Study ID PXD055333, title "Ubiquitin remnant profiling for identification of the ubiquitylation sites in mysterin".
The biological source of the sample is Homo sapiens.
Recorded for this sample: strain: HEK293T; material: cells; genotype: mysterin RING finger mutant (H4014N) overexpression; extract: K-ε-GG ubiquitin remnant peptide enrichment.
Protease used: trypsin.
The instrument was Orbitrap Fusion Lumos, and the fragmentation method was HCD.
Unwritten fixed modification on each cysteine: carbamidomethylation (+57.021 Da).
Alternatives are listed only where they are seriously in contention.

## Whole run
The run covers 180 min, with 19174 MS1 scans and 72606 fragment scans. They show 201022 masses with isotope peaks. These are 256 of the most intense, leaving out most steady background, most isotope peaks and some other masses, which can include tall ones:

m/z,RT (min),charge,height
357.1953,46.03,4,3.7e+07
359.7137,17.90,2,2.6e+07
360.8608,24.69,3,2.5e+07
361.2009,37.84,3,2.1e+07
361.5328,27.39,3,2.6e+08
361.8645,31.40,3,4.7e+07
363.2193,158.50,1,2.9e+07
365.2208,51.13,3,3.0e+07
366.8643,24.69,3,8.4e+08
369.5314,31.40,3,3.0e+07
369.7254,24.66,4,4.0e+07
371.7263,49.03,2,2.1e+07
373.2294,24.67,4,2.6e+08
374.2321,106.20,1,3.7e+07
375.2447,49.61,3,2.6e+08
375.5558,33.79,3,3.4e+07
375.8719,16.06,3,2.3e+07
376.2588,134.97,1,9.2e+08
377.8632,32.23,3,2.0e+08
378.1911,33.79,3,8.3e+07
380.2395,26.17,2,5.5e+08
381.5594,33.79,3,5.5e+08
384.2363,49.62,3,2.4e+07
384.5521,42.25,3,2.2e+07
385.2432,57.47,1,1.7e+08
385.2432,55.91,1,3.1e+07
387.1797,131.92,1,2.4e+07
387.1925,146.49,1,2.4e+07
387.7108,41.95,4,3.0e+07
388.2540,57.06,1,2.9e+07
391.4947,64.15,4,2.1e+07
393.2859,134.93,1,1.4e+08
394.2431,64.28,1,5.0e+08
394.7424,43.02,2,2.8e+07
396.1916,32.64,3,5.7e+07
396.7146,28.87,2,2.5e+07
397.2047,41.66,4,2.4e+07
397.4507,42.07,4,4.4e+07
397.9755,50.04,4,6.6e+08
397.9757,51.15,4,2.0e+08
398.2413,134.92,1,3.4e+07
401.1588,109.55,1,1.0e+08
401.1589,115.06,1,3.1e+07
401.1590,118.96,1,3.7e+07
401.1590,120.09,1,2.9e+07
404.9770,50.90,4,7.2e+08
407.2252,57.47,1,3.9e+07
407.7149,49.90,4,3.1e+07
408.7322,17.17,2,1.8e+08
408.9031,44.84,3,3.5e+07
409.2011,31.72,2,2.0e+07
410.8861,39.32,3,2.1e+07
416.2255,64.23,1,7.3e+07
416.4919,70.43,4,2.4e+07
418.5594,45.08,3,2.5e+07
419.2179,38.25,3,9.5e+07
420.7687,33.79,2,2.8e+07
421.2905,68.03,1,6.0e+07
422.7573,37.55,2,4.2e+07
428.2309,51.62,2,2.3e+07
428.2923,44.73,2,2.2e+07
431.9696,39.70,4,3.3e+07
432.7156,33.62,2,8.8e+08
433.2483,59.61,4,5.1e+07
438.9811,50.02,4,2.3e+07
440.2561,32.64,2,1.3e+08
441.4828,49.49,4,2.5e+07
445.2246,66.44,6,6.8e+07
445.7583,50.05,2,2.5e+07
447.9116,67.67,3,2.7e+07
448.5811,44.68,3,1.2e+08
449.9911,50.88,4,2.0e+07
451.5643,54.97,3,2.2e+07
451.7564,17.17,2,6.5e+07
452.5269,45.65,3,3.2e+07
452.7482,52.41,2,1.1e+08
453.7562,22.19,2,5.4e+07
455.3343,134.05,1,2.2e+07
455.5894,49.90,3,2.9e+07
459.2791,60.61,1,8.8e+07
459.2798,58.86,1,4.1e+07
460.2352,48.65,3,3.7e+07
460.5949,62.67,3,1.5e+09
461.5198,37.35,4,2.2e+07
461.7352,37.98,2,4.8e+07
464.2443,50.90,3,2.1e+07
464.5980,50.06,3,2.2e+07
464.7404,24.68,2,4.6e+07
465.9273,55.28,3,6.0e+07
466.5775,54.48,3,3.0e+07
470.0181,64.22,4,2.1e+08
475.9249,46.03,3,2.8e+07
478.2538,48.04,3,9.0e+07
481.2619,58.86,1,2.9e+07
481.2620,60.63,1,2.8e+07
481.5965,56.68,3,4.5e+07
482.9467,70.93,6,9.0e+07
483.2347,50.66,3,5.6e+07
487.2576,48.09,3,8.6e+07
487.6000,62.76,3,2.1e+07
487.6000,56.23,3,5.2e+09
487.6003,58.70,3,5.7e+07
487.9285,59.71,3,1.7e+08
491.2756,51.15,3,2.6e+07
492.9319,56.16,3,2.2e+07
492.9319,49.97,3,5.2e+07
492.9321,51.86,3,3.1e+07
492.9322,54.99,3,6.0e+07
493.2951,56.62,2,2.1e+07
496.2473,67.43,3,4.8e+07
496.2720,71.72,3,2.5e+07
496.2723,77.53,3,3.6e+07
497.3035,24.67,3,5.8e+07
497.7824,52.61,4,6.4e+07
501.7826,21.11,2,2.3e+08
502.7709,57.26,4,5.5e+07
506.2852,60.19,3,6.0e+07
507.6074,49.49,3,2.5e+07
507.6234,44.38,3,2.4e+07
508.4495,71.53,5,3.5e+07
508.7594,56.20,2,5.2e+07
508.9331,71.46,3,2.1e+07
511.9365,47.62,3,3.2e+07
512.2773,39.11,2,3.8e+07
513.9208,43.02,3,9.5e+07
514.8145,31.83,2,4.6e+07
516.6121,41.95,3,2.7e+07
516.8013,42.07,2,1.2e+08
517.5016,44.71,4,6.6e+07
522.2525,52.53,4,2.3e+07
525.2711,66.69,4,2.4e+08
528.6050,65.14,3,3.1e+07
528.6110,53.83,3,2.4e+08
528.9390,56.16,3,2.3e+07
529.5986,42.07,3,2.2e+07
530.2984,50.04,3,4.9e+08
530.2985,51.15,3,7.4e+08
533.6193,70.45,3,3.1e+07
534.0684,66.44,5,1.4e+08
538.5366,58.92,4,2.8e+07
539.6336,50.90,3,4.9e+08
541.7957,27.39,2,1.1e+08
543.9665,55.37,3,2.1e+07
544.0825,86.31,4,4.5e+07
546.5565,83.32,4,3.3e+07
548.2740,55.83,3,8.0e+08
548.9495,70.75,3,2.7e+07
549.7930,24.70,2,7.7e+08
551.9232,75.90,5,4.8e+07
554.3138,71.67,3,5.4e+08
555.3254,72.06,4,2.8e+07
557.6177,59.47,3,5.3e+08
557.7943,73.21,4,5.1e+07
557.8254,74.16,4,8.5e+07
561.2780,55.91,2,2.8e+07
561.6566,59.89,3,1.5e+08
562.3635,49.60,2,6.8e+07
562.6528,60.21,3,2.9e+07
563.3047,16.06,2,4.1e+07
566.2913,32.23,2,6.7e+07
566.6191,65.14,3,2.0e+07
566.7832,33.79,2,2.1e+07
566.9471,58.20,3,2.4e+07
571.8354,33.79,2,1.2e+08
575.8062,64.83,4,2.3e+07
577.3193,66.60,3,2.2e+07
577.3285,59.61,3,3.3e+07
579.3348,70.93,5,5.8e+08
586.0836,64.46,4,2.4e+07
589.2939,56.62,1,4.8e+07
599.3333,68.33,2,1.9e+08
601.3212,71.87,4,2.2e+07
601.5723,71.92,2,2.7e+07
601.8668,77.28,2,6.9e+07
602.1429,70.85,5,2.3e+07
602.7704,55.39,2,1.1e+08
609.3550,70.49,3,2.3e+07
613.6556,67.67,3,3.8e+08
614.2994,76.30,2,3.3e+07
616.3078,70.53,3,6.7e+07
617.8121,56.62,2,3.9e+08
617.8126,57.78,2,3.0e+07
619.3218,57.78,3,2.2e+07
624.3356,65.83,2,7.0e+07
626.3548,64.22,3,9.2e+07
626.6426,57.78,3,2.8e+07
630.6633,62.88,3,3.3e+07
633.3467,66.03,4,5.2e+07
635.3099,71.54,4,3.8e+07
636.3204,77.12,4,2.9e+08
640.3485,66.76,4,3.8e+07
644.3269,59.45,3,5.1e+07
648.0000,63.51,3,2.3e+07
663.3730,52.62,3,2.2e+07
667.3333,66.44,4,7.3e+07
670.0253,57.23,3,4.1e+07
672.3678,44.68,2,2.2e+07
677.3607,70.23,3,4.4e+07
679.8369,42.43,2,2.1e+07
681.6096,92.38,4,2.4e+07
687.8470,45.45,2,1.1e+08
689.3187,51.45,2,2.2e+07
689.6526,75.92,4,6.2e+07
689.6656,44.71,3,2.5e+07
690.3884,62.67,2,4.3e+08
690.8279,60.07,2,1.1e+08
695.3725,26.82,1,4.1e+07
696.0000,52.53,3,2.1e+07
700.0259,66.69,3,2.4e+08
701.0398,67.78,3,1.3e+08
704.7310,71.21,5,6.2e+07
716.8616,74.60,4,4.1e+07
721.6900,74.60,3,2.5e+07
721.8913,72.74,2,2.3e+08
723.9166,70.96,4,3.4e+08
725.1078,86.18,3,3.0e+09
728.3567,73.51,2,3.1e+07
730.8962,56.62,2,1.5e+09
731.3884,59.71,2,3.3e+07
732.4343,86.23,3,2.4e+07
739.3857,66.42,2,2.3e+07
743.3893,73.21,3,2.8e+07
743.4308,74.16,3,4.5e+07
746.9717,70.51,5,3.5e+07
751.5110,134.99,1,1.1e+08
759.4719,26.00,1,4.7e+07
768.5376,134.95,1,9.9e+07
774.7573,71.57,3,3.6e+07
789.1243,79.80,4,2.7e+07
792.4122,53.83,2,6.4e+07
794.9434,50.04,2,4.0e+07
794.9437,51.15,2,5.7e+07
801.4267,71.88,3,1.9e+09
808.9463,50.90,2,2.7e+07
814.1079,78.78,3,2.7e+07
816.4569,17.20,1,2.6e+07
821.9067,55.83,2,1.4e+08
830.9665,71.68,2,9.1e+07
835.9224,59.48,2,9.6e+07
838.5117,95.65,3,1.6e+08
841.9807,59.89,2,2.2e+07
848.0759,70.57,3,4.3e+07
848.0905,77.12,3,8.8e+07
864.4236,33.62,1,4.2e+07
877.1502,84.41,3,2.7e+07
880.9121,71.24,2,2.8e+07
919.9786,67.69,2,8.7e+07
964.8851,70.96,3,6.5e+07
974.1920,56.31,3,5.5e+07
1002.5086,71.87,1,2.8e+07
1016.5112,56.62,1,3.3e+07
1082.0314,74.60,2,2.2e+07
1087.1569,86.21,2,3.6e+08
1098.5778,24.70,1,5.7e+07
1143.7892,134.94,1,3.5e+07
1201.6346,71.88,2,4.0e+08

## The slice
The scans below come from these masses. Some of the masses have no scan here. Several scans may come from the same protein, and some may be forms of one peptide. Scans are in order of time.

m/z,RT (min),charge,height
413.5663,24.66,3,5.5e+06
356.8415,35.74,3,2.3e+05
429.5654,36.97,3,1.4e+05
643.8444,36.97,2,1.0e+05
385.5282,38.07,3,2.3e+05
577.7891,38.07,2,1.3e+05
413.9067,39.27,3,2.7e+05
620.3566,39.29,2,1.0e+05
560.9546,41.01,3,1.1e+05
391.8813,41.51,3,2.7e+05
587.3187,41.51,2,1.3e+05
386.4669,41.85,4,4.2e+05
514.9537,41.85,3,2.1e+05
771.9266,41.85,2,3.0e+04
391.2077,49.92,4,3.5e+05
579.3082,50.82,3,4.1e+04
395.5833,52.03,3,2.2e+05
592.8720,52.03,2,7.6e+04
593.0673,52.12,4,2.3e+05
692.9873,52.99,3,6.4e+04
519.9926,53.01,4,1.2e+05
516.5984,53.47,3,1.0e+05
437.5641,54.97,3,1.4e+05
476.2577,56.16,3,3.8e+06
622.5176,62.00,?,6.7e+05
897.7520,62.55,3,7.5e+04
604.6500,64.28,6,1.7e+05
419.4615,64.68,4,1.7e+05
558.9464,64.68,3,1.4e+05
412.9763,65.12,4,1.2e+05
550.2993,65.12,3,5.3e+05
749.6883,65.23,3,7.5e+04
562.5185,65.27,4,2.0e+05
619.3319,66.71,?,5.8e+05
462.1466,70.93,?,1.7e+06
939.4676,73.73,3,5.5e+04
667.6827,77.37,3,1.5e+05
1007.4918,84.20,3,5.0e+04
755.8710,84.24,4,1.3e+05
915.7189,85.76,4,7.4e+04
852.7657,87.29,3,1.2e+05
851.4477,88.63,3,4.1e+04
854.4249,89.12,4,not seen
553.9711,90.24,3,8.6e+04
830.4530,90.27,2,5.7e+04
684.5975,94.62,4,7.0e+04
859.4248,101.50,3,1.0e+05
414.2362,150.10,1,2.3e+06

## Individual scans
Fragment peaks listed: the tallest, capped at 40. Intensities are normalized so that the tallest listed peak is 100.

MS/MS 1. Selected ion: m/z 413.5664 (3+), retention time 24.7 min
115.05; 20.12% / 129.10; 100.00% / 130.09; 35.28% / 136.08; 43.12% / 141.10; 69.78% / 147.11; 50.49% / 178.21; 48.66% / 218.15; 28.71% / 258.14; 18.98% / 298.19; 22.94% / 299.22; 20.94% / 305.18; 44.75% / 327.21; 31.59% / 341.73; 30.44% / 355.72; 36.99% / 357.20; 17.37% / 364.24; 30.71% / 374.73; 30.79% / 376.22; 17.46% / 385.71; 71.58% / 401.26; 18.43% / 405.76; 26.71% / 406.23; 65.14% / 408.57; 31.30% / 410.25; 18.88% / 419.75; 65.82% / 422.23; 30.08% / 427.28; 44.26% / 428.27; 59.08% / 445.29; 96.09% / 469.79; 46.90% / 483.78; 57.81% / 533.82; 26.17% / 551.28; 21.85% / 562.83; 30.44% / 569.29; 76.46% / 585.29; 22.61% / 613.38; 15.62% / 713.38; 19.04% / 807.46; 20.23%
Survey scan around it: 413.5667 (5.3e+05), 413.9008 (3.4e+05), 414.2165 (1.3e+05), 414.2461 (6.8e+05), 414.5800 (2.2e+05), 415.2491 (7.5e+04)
Candidates, best first: none found

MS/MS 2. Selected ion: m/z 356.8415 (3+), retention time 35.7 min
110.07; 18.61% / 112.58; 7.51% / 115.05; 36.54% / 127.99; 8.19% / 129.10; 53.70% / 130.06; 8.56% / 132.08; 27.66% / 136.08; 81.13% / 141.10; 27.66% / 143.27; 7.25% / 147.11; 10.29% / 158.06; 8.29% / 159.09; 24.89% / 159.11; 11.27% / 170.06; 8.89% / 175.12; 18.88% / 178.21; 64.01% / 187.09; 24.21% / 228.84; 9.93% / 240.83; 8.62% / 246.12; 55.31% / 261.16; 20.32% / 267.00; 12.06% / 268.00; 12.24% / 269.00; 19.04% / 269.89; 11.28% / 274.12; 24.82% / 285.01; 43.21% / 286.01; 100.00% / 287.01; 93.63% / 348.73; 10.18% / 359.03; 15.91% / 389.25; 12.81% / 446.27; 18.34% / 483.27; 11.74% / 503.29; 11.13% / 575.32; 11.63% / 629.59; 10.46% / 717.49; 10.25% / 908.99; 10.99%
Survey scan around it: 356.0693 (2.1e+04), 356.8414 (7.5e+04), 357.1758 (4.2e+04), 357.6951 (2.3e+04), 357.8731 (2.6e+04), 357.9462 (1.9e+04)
Candidates, best first: unknown

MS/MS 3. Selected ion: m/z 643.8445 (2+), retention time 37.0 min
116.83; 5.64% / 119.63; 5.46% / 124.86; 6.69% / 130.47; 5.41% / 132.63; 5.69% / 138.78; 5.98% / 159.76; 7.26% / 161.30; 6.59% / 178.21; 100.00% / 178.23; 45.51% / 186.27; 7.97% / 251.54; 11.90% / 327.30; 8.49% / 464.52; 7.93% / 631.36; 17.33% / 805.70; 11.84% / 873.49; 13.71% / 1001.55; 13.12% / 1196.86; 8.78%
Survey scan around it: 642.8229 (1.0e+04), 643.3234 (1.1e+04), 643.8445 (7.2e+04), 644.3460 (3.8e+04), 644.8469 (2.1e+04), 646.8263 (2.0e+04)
Candidates, best first: {"GEVQK(gg)AVNTAR": "fairly confident, 90%"}
Protein: Syntaxin-10 (STX10, O60499)
Identified fragments: 631.36 y6; 873.49 y7; 1001.55 y8

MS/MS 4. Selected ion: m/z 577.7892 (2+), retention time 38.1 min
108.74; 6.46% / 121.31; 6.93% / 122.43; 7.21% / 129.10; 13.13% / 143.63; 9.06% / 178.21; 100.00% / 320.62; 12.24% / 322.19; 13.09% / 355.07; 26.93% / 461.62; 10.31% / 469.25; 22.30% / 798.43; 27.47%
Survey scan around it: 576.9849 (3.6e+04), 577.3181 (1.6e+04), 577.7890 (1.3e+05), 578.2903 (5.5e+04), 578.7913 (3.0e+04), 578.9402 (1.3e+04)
Candidates, best first: {"NNQSK(gg)FFR": "fairly confident, 90%"}
Protein: Chromodomain-helicase-DNA-binding protein 4 (CHD4, Q14839) (or a close relative)
Identified fragments: 322.19 y2; 469.25 y3; 798.43 y5

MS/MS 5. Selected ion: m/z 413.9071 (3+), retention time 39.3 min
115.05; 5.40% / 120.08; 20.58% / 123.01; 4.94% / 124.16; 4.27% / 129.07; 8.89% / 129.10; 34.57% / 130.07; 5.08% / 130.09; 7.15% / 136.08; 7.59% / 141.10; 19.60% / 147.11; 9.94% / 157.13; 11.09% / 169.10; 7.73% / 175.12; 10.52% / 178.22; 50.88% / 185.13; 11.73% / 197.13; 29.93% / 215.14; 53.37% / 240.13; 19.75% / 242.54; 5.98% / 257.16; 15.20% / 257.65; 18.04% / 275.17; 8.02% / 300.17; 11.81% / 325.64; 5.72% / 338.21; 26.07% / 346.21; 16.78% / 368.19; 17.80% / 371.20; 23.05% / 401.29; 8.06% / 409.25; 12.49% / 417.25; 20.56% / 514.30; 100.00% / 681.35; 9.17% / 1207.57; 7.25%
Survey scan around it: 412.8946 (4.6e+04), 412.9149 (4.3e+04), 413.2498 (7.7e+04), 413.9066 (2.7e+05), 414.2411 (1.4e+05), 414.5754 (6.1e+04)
Candidates, best first: {"EILAGK(gg)PAAQK": "confident, 99%"}
Protein: Syntaxin-10 (STX10, O60499)
Identified fragments: 129.07 AG internal; 129.10 y1-H2O; 130.09 y1-NH3; 141.10 PA-CO internal; 147.11 y1; 157.13 LA-CO internal; 169.10 PA internal; 185.13 LA internal; 215.14 a2; 240.13 PAA internal; 257.16 y2-H2O; 257.65 y5²⁺; 275.17 y2; 300.17 GK(gg) internal; 338.21 b3-H2O; 346.21 y3; 368.19 PAAQ internal; 371.20 AGK(gg) internal; 409.25 b4-H2O; 417.25 y4; 514.30 y5

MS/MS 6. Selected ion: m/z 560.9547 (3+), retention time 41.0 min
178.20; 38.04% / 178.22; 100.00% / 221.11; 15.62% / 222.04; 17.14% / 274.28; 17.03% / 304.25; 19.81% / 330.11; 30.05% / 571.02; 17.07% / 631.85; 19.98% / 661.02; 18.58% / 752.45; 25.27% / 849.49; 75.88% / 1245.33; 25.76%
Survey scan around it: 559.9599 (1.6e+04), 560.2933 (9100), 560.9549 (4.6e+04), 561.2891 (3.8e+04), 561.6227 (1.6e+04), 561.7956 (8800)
Candidates, best first: {"ESMAGNK(gg)PANAVLHK": "tentative, 60%"}
Protein: Chromodomain-helicase-DNA-binding protein 4 (CHD4, Q14839), if the peptide is right
Identified fragments: 330.11 b3-H2O; 631.85 y11²⁺; 752.45 y7; 849.49 y8

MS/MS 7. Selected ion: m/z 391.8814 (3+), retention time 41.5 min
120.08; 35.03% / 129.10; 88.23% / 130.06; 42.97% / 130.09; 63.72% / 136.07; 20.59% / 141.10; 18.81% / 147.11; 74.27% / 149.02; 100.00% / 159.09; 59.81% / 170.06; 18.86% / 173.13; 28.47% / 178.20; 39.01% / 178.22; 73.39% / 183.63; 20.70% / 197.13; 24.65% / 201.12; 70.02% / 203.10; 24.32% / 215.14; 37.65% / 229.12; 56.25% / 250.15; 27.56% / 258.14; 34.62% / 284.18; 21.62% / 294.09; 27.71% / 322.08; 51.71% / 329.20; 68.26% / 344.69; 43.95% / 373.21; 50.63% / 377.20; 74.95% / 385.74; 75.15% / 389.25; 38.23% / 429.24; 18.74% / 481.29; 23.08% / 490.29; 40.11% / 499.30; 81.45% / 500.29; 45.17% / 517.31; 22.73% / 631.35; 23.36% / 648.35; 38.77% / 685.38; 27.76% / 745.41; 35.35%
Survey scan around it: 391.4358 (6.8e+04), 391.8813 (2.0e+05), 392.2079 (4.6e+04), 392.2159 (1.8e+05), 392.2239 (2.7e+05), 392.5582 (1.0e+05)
Candidates, best first: {"VELSPMQK(gg)K": "confident, 99%"}
Protein: Chromodomain-helicase-DNA-binding protein 4 (CHD4, Q14839) (or a close relative)
Identified fragments: 129.10 y1-H2O; 130.09 y1-NH3; 147.11 y1; 201.12 a2; 229.12 b2; 373.21 y5²⁺; 389.25 y2; 429.24 b4; 517.31 y3; 648.35 y4; 745.41 y5
Likely co-fragmented peptide: RKVDWLTEK, charge 3, m/z 392.22; its peaks: 377.20 y3; 490.29 y4; 499.30 b4; 685.38 b5

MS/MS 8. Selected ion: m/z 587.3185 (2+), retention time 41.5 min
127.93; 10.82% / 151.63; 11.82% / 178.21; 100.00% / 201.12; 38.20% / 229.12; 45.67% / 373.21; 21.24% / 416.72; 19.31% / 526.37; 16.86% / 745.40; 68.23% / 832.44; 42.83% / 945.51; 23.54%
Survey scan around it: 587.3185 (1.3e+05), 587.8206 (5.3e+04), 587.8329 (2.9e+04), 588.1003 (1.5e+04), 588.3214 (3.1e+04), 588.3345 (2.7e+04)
The same neutral mass as scan 7, in a different charge state and at about the same time. Recurring here: that scan's b2, y5 and y5²⁺.
Candidates, best first: {"VELSPMQK(gg)K": "leaning, 65%", "VELSPMQKK(gg)": "doubtful, 20%"}
Protein: Chromodomain-helicase-DNA-binding protein 4 (CHD4, Q14839) (or a close relative)
Identified fragments, taking the likeliest candidate: 201.12 a2; 229.12 b2; 373.21 y5²⁺; 416.72 y6²⁺; 745.40 y5; 832.44 y6; 945.51 y7

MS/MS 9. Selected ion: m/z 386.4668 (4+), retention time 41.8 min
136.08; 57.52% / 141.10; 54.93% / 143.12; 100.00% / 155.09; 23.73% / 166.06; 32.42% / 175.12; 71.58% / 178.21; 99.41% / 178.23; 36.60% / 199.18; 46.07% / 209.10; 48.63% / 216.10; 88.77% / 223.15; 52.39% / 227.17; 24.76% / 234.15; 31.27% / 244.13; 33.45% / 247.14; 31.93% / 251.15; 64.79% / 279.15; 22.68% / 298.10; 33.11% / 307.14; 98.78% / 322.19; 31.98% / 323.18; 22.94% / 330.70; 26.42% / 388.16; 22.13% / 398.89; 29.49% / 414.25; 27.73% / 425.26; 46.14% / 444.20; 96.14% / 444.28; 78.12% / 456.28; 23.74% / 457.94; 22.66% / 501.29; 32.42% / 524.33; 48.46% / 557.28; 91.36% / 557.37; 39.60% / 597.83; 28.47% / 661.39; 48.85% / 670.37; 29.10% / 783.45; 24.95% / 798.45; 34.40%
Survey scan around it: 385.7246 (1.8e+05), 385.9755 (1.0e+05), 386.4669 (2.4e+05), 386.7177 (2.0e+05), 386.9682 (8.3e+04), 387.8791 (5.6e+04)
Candidates, best first: {"K(gg)YPEKLIIHCK": "confident, 98%"}
Protein: Myotubularin-related protein 12 (MTMR12, Q9C0I1)
Identified fragments: 136.08 imm Y; 279.15 y4²⁺; 307.14 y2; 444.20 y3; 456.28 y7²⁺; 557.28 y4; 670.37 y5; 783.45 y6
Likely co-fragmented peptide: GLAHLHIHHVIHR, charge 4, m/z 385.72; its peaks: 175.12 y1; 425.26 y3; 524.33 y4; 661.39 y5; 798.45 y6

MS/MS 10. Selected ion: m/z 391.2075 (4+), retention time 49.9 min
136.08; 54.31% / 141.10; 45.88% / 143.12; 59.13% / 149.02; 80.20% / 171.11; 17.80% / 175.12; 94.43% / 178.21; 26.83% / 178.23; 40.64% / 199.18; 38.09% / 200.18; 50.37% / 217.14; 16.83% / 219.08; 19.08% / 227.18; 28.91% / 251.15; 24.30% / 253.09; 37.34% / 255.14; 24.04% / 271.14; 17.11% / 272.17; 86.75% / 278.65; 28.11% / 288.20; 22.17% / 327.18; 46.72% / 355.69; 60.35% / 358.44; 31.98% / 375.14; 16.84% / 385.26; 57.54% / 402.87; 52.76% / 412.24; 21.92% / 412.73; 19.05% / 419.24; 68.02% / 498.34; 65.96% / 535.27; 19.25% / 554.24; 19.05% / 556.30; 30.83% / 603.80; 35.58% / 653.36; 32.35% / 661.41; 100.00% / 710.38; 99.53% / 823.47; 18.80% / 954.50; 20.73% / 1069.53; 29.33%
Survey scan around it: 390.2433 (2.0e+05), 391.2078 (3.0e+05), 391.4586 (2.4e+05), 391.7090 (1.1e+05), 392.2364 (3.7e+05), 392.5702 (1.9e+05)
Candidates, best first: {"K(gg)LHDMLGPHMLR": "confident, 99%"}
Protein: Chromodomain-helicase-DNA-binding protein 4 (CHD4, Q14839)
Identified fragments: 143.12 LG-CO internal; 171.11 LG internal; 175.12 y1; 251.15 LH internal; 253.09 HD internal; 278.65 y4²⁺; 288.20 y2; 327.18 y5²⁺; 355.69 y6²⁺; 402.87 y10³⁺; 412.24 y7²⁺; 419.24 y3; 535.27 y9²⁺; 556.30 y4; 603.80 y10²⁺; 653.36 y5; 710.38 y6; 823.47 y7; 954.50 y8; 1069.53 y9

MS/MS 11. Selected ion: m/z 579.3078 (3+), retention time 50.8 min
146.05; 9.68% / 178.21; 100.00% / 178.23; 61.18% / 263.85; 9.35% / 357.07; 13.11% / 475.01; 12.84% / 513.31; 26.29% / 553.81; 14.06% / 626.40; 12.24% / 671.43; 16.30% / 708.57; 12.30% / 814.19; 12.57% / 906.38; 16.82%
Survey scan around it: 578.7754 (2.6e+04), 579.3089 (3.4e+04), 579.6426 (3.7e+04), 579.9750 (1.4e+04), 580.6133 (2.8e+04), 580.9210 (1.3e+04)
Candidates, best first: {"NTGHK(gg)IETDLPQIR": "tentative, 60%"}
Protein: Sister chromatid cohesion protein PDS5 homolog A (PDS5A, Q29RF7), if the peptide is right
Identified fragments: 513.31 y4; 626.40 y5

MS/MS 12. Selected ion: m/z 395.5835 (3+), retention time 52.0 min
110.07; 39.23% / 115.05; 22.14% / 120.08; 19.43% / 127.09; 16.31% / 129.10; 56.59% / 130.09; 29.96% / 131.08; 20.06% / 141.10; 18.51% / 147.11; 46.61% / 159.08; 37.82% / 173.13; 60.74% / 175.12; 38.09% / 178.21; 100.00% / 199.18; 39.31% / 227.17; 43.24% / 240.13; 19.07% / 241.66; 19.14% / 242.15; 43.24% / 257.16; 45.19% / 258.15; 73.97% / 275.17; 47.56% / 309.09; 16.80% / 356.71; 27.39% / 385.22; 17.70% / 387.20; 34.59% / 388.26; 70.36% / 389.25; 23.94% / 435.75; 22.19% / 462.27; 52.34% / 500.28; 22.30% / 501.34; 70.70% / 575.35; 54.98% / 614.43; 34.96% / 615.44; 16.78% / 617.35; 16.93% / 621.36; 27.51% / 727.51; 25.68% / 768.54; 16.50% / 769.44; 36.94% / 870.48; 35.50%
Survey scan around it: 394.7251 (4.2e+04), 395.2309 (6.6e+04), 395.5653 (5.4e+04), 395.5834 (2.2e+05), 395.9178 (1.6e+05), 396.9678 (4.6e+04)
Candidates, best first: {"ASGK(gg)LLLLQK": "confident, 99%"}
Protein: Chromodomain-helicase-DNA-binding protein 4 (CHD4, Q14839)
Identified fragments: 129.10 y1-H2O; 130.09 y1-NH3; 131.08 a2; 147.11 y1; 159.08 b2; 257.16 y2-H2O; 258.15 y2-NH3; 275.17 y2; 387.20 SGK(gg) internal; 388.26 y3; 500.28 SGK(gg)L internal; 501.34 y4; 614.43 y5; 727.51 y6

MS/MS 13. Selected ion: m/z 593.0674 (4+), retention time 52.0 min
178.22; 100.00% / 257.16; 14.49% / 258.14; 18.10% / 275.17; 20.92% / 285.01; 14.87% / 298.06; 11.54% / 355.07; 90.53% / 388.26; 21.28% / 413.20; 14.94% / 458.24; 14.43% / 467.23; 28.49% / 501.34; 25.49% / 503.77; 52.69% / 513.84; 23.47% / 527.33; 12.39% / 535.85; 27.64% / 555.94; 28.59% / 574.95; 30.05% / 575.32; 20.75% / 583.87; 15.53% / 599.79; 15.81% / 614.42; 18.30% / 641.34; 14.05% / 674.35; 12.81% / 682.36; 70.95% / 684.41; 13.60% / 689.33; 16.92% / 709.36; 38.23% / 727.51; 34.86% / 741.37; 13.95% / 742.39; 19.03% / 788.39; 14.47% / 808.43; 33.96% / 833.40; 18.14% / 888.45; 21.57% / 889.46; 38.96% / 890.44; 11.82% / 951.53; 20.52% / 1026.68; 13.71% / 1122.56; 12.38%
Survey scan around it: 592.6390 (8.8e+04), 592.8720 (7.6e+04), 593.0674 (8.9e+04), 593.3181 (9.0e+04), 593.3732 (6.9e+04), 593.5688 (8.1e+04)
Candidates, best first: {"KLERPPETPTVDPTVK(gg)YER": "fairly confident, 90%"}
Protein: Chromodomain-helicase-DNA-binding protein 4 (CHD4, Q14839)
Identified fragments: 413.20 PTVD internal; 467.23 y3; 503.77 y7²⁺; 527.33 b4; 575.32 b10²⁺; 682.36 b12²⁺; 709.36 y4; 808.43 y5; 951.53 b8

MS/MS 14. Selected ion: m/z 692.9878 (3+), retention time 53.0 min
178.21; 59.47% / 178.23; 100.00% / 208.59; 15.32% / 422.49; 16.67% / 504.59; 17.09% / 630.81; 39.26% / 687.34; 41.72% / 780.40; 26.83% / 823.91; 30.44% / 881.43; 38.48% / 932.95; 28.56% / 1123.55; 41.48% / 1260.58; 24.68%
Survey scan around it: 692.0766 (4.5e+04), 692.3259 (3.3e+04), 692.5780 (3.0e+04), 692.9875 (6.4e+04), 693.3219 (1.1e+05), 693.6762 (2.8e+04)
Candidates, best first: {"EGEDSSVIHYDDK(gg)AIER": "fairly confident, 90%"}
Protein: Chromodomain-helicase-DNA-binding protein 4 (CHD4, Q14839)
Identified fragments: 630.81 y9²⁺; 687.34 y10²⁺; 780.40 y12²⁺; 823.91 y13²⁺; 881.43 y14²⁺; 1123.55 y8; 1260.58 y9

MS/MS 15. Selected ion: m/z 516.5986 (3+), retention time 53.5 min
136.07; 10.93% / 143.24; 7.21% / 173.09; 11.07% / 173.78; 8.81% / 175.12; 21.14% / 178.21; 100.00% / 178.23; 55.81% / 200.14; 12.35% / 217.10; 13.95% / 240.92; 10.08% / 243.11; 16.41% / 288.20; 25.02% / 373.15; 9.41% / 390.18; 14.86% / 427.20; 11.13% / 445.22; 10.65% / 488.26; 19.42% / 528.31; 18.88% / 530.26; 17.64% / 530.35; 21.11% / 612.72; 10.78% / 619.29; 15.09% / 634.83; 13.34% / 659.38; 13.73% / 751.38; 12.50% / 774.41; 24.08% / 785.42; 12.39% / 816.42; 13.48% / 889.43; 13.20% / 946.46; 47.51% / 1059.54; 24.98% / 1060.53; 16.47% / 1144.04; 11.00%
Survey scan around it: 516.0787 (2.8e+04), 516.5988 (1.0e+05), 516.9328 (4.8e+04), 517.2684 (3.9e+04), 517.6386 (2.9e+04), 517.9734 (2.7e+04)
Candidates, best first: {"FNQVLGDDEK(gg)LR": "confident, 99%"}
Protein: Sister chromatid cohesion protein PDS5 homolog A (PDS5A, Q29RF7)
Identified fragments: 175.12 y1; 288.20 y2; 373.15 b3-NH3; 390.18 b3; 445.22 y6²⁺; 530.35 y3; 634.83 y10-H2O²⁺; 659.38 y4; 774.41 y5; 889.43 y6; 946.46 y7; 1059.54 y8

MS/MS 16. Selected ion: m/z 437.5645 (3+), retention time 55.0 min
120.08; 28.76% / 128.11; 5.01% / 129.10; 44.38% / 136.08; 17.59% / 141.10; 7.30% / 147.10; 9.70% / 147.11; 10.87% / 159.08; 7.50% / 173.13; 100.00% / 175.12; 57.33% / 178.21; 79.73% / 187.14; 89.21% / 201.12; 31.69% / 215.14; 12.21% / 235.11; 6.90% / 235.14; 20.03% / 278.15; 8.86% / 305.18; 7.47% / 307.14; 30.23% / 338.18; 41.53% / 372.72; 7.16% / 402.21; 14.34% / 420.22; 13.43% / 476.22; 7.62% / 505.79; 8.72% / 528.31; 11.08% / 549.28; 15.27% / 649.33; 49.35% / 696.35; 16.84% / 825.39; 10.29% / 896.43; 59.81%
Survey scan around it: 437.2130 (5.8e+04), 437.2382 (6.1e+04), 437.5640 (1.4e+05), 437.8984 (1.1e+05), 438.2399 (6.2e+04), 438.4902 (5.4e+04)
Candidates, best first: {"SLTIAEFK(gg)CK": "confident, 99%"}
Protein: Tubulin-folding cofactor B (TBCB, Q99426)
Identified fragments: 120.08 imm F; 129.10 y1-H2O; 147.11 y1; 173.13 a2; 201.12 b2; 307.14 y2; 549.28 y3; 696.35 y4; 825.39 y5; 896.43 y6

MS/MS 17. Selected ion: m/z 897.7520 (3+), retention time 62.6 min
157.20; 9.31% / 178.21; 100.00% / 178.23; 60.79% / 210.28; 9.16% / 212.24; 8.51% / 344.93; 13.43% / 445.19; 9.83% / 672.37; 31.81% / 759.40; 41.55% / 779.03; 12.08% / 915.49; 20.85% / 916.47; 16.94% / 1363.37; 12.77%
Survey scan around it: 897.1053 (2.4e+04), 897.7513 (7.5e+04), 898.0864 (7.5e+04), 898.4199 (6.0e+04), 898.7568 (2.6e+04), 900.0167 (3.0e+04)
Candidates, best first: {"LMNK(gg)SIEGTADDEEEGVSPDTAIR": "tentative, 60%"}
Protein: Sister chromatid cohesion protein PDS5 homolog A (PDS5A, Q29RF7), if the peptide is right
Identified fragments: 672.37 y6; 759.40 y7; 915.49 y9

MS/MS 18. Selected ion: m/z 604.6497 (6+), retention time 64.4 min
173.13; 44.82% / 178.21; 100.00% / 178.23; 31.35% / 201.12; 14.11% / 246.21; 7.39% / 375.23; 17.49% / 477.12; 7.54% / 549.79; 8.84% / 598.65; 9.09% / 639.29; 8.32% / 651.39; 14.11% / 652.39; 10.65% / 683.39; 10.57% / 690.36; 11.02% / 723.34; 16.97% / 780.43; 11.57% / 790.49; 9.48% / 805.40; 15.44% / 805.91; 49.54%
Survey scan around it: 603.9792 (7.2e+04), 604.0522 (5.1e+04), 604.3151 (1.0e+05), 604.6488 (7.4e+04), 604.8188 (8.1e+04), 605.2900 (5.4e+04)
Candidates, best first: unidentified

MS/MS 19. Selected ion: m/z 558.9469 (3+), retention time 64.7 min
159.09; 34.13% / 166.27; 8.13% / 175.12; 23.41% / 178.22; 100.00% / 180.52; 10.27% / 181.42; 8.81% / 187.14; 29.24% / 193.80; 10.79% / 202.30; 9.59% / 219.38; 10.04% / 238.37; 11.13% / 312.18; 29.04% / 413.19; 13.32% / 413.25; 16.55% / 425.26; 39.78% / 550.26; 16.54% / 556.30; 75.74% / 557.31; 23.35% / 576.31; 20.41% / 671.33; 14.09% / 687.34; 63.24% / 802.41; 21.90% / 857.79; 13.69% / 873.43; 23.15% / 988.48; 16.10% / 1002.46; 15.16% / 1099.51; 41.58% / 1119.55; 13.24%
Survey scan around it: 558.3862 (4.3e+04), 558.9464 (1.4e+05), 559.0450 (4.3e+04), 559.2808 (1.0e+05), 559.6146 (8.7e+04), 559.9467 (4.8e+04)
Candidates, best first: {"YGIK(gg)PEWMMIHR": "confident, 99%"}
Protein: Chromodomain-helicase-DNA-binding protein 4 (CHD4, Q14839) (or a close relative)
Identified fragments: 159.09 imm W; 175.12 y1; 312.18 y2; 413.25 GIK(gg) internal; 425.26 y3; 550.26 y8²⁺; 556.30 y4; 576.31 b4; 671.33 y9²⁺; 687.34 y5; 802.41 b6; 873.43 y6; 988.48 b7; 1002.46 y7; 1099.51 y8

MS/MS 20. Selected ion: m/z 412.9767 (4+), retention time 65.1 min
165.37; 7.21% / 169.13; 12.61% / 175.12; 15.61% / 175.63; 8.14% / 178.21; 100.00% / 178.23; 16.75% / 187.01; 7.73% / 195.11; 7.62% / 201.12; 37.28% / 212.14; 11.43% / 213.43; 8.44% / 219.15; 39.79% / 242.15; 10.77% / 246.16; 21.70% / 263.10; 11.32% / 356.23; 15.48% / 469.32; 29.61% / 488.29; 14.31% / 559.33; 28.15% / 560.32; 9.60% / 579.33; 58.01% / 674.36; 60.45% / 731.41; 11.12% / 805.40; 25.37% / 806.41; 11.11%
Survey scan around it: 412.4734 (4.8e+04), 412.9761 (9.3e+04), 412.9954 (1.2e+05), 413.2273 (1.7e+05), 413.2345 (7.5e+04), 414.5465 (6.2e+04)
Candidates, best first: {"KVQIFDLMDAK(gg)AR": "confident, 99%"}
Protein: Serine/threonine-protein kinase Nek7 (NEK7, Q8TDX7)
Identified fragments: 175.12 y1; 246.16 y2; 356.23 b3; 469.32 b4; 488.29 y3; 559.33 y4; 674.36 y5; 731.41 b6; 805.40 y6

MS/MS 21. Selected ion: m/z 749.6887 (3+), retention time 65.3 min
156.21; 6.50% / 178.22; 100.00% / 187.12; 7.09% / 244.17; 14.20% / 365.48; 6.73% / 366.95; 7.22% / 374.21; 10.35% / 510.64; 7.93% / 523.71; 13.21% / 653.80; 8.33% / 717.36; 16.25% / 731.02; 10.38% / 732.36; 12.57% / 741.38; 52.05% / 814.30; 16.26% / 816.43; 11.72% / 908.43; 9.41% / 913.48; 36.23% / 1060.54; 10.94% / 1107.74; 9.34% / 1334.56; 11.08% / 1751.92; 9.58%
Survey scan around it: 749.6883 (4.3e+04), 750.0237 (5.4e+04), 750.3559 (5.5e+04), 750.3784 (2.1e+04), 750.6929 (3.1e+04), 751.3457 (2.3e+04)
Candidates, best first: {"K(gg)CCNHPYLFPVAAMEAPK": "fairly confident, 90%"}
Protein: Chromodomain-helicase-DNA-binding protein 4 (CHD4, Q14839)
Identified fragments: 244.17 y2; 374.21 PYL internal; 717.36 y7; 814.30 b5; 816.43 y8; 913.48 y9; 1060.54 y10; 1334.56 b9

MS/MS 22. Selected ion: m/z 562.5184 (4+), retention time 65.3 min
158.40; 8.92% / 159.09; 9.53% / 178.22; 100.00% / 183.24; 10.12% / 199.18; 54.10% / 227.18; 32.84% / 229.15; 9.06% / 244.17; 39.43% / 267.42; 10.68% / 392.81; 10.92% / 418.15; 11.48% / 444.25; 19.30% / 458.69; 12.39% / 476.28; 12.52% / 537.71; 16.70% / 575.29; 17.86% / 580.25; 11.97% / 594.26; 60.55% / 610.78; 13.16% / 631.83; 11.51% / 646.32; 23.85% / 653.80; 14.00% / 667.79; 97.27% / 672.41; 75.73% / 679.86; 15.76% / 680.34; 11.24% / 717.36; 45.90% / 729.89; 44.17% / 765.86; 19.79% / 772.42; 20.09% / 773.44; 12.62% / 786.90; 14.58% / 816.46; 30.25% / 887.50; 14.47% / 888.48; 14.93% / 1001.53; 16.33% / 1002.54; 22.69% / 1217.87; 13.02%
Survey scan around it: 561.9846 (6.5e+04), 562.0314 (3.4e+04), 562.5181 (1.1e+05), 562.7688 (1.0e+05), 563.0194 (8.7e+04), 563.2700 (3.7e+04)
Candidates, best first: {"K(gg)CCNHPYLFPVAAMEAPK": "fairly confident, 90%"}
Protein: Chromodomain-helicase-DNA-binding protein 4 (CHD4, Q14839)
Identified fragments: 244.17 y2; 444.25 y4; 537.71 b7²⁺; 575.29 y5; 594.26 b8²⁺; 646.32 y6; 667.79 b9²⁺; 717.36 y7; 765.86 b11²⁺

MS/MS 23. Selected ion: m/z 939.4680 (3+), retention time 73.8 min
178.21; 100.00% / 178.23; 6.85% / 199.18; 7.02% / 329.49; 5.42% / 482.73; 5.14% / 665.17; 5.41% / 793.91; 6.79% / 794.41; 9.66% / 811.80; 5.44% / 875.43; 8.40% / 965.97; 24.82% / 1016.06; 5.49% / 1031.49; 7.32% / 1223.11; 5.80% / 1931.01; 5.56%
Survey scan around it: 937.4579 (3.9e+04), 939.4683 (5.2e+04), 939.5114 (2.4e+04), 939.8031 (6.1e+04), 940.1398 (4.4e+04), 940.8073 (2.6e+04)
Candidates, best first: {"LLEAQSLMPCSPK(gg)TTAVEDTVQAGR": "tentative, 60%"}
Protein: SCL-interrupting locus protein (STIL, Q15468), if the peptide is right
Identified fragments: 199.18 a2; 793.91 y14²⁺; 794.41 y14²⁺ iso1; 875.43 y8; 965.97 y17²⁺; 1031.49 y18²⁺

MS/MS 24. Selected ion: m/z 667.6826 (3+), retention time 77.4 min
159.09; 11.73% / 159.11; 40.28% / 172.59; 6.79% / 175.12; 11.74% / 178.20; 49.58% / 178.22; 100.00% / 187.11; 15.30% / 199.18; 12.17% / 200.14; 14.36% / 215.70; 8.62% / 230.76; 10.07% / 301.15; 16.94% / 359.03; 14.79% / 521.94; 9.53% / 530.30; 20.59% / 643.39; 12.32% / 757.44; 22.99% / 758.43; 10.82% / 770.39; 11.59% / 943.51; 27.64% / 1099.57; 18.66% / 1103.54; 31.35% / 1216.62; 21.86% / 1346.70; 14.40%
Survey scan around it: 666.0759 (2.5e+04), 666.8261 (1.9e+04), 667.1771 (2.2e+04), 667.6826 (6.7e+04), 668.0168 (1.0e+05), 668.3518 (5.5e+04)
Candidates, best first: {"SVNIK(gg)EICWNLQNIR": "confident, 99%"}
Protein: Serrate RNA effector molecule homolog (SRRT, Q9BXP5)
Identified fragments: 159.09 imm W; 159.11 a2; 175.12 y1; 187.11 b2; 301.15 b3; 530.30 y4; 643.39 y5; 757.44 y6; 943.51 y7; 1103.54 y8; 1216.62 y9

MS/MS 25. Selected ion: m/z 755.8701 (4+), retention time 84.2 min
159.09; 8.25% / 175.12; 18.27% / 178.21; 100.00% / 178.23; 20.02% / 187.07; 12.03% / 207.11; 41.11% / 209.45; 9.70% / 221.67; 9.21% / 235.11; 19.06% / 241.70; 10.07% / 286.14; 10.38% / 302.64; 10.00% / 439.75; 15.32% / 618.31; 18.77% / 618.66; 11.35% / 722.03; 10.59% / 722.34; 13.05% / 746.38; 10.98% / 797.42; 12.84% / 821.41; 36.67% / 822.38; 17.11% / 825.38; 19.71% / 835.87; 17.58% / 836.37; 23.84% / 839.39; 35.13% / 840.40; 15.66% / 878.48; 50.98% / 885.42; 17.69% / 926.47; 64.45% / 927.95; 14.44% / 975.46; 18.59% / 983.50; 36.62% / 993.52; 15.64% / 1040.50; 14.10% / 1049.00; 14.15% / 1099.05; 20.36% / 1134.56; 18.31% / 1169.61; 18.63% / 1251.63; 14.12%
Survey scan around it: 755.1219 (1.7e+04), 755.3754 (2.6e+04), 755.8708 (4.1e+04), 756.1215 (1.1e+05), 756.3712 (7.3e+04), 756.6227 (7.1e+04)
Candidates, best first: {"AYGEVYAAVMNPINEYK(gg)DPENILHR": "fairly confident, 90%"}
Protein: Conserved oligomeric Golgi complex subunit 6 (COG6, Q9Y2V7)
Identified fragments: 175.12 y1; 187.07 GE internal; 207.11 a2; 235.11 b2; 286.14 GEV internal; 439.75 y7²⁺; 821.41 y12²⁺; 825.38 b8; 878.48 y7; 926.47 y14²⁺; 983.50 y15²⁺; 993.52 y8; 1040.50 y16-NH3²⁺; 1049.00 y16²⁺

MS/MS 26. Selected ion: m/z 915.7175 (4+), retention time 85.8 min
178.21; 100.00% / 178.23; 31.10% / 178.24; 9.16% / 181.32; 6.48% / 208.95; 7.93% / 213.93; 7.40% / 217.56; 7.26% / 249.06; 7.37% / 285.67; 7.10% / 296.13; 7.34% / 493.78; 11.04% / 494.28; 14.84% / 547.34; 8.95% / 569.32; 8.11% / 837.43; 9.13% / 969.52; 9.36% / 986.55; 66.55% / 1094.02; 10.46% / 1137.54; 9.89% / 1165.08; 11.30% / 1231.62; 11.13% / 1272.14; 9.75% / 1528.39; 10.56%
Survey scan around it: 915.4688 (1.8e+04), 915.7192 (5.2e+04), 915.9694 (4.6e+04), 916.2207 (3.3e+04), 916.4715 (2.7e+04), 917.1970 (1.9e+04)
Candidates, best first: {"VGLSYIYNTVQQHK(gg)PEQGSLANMPNLDSVTLK as its M+1 isotope": "tentative, 40%", "VGLSYIYN(deam)TVQQHK(gg)PEQGSLANMPNLDSVTLK": "doubtful, 10%"}
Protein: Conserved oligomeric Golgi complex subunit 6 (COG6, Q9Y2V7), if the peptide is right
Identified fragments, taking the likeliest candidate: 493.78 y9²⁺; 494.28 y9²⁺ iso1; 547.34 y5; 969.52 y9-NH3; 986.55 y9; 1231.62 y11

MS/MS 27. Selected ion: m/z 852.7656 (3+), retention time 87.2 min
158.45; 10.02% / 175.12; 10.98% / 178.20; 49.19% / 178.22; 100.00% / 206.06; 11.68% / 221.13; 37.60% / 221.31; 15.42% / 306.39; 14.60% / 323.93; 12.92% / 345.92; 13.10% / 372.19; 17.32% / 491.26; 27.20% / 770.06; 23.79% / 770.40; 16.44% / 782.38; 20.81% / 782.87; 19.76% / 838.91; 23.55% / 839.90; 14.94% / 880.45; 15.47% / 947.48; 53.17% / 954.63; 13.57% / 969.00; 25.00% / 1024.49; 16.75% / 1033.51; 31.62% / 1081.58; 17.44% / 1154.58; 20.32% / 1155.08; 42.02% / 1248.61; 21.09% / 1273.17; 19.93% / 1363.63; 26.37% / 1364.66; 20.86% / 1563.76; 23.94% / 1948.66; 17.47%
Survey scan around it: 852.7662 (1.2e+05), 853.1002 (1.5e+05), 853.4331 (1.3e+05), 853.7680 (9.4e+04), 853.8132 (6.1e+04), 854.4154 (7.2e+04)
Candidates, best first: {"TFK(gg)EFLLSLDDSVDETEAVKR": "fairly confident, 90%"}
Protein: Serrate RNA effector molecule homolog (SRRT, Q9BXP5)
Identified fragments: 175.12 y1; 221.13 a2; 372.19 K(gg)E internal; 491.26 b3; 770.06 y19³⁺; 782.38 y14²⁺; 838.91 y15²⁺; 880.45 b6; 947.48 y8; 969.00 y17²⁺; 1033.51 y18²⁺; 1154.58 y19²⁺; 1155.08 y19²⁺ iso1; 1248.61 y11; 1363.63 y12; 1563.76 y14

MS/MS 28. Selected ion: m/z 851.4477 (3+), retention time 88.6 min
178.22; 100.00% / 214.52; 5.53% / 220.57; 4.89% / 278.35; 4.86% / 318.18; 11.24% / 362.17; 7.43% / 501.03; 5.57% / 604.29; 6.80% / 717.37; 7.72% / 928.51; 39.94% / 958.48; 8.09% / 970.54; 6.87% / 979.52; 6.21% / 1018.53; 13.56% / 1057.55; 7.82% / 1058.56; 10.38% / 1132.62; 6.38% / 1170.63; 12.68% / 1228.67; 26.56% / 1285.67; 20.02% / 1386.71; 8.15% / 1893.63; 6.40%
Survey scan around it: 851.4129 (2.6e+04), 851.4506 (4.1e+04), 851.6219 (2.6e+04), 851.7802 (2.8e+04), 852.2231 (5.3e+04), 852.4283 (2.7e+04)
Candidates, best first: {"EGHSK(gg)GPFLVSAPLSTIINWER": "tentative, 60%"}
Protein: Chromodomain-helicase-DNA-binding protein 4 (CHD4, Q14839), if the peptide is right
Identified fragments: 604.29 y4; 717.37 y5; 1018.53 y8; 1228.67 y10; 1386.71 y12

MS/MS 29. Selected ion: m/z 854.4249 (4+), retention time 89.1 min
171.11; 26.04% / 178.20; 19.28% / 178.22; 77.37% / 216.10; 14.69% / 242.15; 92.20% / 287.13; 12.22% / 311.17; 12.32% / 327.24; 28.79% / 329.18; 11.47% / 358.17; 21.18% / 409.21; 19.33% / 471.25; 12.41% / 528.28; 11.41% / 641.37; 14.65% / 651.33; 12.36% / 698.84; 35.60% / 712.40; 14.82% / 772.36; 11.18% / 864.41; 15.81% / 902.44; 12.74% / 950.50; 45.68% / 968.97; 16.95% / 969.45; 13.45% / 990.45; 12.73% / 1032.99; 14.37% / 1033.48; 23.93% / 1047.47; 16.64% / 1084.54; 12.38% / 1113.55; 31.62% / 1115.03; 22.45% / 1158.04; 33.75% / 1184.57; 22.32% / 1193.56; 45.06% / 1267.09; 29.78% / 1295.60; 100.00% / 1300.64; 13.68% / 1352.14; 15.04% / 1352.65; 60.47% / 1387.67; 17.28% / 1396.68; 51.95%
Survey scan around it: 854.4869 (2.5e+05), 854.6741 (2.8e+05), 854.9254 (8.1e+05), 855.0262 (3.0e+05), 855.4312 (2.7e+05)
Candidates, best first: {"LGALSGAAALGFASYGAHGAQFPDAYGK(gg)ELFDK": "confident, 98%"}
Protein: Transmembrane protein 256 (TMEM256, Q8N2U0)
Identified fragments: 171.11 b2; 216.10 SGA internal; 242.15 b3; 287.13 SGAA internal; 329.18 GALS internal; 409.21 y3; 641.37 b8; 651.33 y5; 698.84 y11²⁺; 712.40 b9; 772.36 y20³⁺; 950.50 y7; 968.97 y16²⁺; 1032.99 y18²⁺; 1033.48 y18²⁺ iso1; 1113.55 y8; 1158.04 y20²⁺; 1184.57 y9; 1193.56 y21²⁺; 1267.09 y22²⁺; 1295.60 y23²⁺; 1352.14 y24²⁺; 1387.67 y25²⁺; 1396.68 y11

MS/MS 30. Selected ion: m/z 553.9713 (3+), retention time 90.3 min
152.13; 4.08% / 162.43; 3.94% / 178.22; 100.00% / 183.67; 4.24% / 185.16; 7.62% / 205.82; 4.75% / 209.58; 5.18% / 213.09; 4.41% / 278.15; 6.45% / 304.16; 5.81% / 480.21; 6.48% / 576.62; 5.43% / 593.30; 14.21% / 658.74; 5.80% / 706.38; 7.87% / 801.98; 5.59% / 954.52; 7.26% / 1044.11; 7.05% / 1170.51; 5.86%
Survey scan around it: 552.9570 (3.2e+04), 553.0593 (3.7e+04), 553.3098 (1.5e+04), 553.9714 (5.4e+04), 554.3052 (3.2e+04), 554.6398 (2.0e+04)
Candidates, best first: {"VLK(gg)QLEELLSDMK": "fairly confident, 90%"}
Protein: Chromodomain-helicase-DNA-binding protein 4 (CHD4, Q14839)
Identified fragments: 185.16 a2; 278.15 y2; 480.21 y4; 593.30 y5; 706.38 y6; 954.52 b7

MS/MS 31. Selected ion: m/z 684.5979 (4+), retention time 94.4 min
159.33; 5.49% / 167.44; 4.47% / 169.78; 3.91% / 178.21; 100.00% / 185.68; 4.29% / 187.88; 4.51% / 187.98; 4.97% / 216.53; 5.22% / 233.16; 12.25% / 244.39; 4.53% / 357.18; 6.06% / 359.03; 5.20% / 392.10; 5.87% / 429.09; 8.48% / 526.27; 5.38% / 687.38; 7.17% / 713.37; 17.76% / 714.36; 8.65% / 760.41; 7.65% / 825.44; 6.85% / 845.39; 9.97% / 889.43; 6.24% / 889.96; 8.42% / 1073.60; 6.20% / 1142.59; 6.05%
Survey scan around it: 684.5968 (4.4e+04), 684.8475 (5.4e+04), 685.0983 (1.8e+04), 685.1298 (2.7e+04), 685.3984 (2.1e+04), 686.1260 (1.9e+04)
Candidates, best first: {"FHNLEGFLEEFADIAKEDQIK(gg)K": "tentative, 40%", "FHNLEGFLEEFADIAK(gg)EDQIKK": "doubtful, 10%", "FHNLEGFLEEFADIAKEDQIKK(gg)": "doubtful, 5%"}
Protein: Chromodomain-helicase-DNA-binding protein 4 (CHD4, Q14839), if the peptide is right
Identified fragments, taking the likeliest candidate: 760.41 y12²⁺; 845.39 b7; 1073.60 y8

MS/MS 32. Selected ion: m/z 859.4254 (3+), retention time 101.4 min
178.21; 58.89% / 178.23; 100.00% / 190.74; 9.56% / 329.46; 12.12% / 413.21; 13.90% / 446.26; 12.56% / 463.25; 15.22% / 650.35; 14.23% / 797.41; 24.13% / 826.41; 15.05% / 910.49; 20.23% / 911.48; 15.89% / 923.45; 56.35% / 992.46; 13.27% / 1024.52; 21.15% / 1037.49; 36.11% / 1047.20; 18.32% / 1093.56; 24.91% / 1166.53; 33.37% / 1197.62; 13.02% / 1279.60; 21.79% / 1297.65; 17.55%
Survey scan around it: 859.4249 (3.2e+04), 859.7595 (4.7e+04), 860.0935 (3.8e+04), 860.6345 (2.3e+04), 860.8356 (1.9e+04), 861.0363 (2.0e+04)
Candidates, best first: {"NHIWVFINCLIENPTFDSQTK": "fairly confident, 90%"}
Protein: DNA topoisomerase 2-beta (TOP2B, Q02880)
Identified fragments: 463.25 y4; 650.35 b5; 797.41 b6; 910.49 b7; 923.45 y8; 1024.52 b8; 1037.49 y9; 1166.53 y10; 1279.60 y11; 1297.65 b10

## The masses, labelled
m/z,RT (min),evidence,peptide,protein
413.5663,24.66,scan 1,unassigned,-
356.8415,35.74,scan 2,unassigned,-
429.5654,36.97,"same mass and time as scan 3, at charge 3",GEVQK(gg)AVNTAR,STX10
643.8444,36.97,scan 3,GEVQK(gg)AVNTAR,STX10
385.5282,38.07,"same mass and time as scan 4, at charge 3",NNQSK(gg)FFR,CHD4 (or a close relative)
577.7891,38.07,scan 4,NNQSK(gg)FFR,CHD4 (or a close relative)
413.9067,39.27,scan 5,EILAGK(gg)PAAQK,STX10
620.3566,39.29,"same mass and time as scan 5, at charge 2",EILAGK(gg)PAAQK,STX10
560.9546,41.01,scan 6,ESMAGNK(gg)PANAVLHK (uncertain),"CHD4, if the peptide is right"
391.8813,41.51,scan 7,VELSPMQK(gg)K,CHD4 (or a close relative)
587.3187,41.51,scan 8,VELSPMQK(gg)K (site uncertain),CHD4 (or a close relative)
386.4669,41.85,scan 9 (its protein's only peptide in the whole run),K(gg)YPEKLIIHCK,MTMR12 (rests on one peptide)
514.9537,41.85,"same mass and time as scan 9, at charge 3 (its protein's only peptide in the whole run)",K(gg)YPEKLIIHCK,MTMR12 (rests on one peptide)
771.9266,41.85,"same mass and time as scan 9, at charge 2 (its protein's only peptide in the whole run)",K(gg)YPEKLIIHCK,MTMR12 (rests on one peptide)
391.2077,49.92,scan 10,K(gg)LHDMLGPHMLR,CHD4
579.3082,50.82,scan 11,NTGHK(gg)IETDLPQIR (uncertain),"PDS5A, if the peptide is right"
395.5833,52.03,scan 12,ASGK(gg)LLLLQK,CHD4
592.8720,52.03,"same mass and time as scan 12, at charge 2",ASGK(gg)LLLLQK,CHD4
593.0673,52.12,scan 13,KLERPPETPTVDPTVK(gg)YER,CHD4
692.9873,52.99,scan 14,EGEDSSVIHYDDK(gg)AIER,CHD4
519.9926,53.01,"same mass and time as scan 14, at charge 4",EGEDSSVIHYDDK(gg)AIER,CHD4
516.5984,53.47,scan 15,FNQVLGDDEK(gg)LR,PDS5A
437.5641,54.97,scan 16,SLTIAEFK(gg)CK,TBCB
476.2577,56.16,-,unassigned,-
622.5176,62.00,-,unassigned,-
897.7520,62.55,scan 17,LMNK(gg)SIEGTADDEEEGVSPDTAIR (uncertain),"PDS5A, if the peptide is right"
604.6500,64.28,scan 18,unassigned,-
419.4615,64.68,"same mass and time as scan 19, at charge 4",YGIK(gg)PEWMMIHR,CHD4 (or a close relative)
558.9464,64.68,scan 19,YGIK(gg)PEWMMIHR,CHD4 (or a close relative)
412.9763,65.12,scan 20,KVQIFDLMDAK(gg)AR,NEK7
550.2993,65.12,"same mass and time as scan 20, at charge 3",KVQIFDLMDAK(gg)AR,NEK7
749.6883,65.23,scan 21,K(gg)CCNHPYLFPVAAMEAPK,CHD4
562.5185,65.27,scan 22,K(gg)CCNHPYLFPVAAMEAPK,CHD4
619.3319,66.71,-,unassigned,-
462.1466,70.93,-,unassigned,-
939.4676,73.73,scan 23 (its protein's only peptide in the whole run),LLEAQSLMPCSPK(gg)TTAVEDTVQAGR (uncertain),"STIL, if the peptide is right (rests on one peptide)"
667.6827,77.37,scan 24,SVNIK(gg)EICWNLQNIR,SRRT
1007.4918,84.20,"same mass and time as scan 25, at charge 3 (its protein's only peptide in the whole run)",AYGEVYAAVMNPINEYK(gg)DPENILHR,COG6 (rests on one peptide)
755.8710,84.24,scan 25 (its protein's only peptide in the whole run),AYGEVYAAVMNPINEYK(gg)DPENILHR,COG6 (rests on one peptide)
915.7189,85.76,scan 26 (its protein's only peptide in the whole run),VGLSYIYNTVQQHK(gg)PEQGSLANMPNLDSVTLK as its M+1 isotope (only a guess),"COG6, if the peptide is right (rests on one peptide)"
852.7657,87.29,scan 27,TFK(gg)EFLLSLDDSVDETEAVKR,SRRT
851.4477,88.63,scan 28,EGHSK(gg)GPFLVSAPLSTIINWER (uncertain),"CHD4, if the peptide is right"
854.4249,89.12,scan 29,LGALSGAAALGFASYGAHGAQFPDAYGK(gg)ELFDK,TMEM256
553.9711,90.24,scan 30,VLK(gg)QLEELLSDMK,CHD4
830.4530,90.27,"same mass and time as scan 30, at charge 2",VLK(gg)QLEELLSDMK,CHD4
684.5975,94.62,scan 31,FHNLEGFLEEFADIAKEDQIK(gg)K (only a guess),"CHD4, if the peptide is right"
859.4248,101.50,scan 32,NHIWVFINCLIENPTFDSQTK,TOP2B
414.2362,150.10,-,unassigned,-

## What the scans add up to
- Scans 3 and 5: 2 peptides of Syntaxin-10 (STX10, O60499). These scans cover residues 12-22 and 121-131 of its 249 residues.
- Scans 4, 7, 8, 10, 12, 13, 14, 19, 21, 22 and 30: 9 peptides of Chromodomain-helicase-DNA-binding protein 4 (CHD4, Q14839). These scans cover residues 615-626, 696-714, 880-887, 945-956, 976-984, 1017-1034, 1048-1057, 1240-1256 and 1853-1865 of its 1912 residues. 3 of the peptides could also come from a close relative. Scans 6, 28 and 31 may belong here too.
- Scans 24 and 27: 2 peptides of Serrate RNA effector molecule homolog (SRRT, Q9BXP5). These scans cover residues 151-171 and 472-486 of its 876 residues.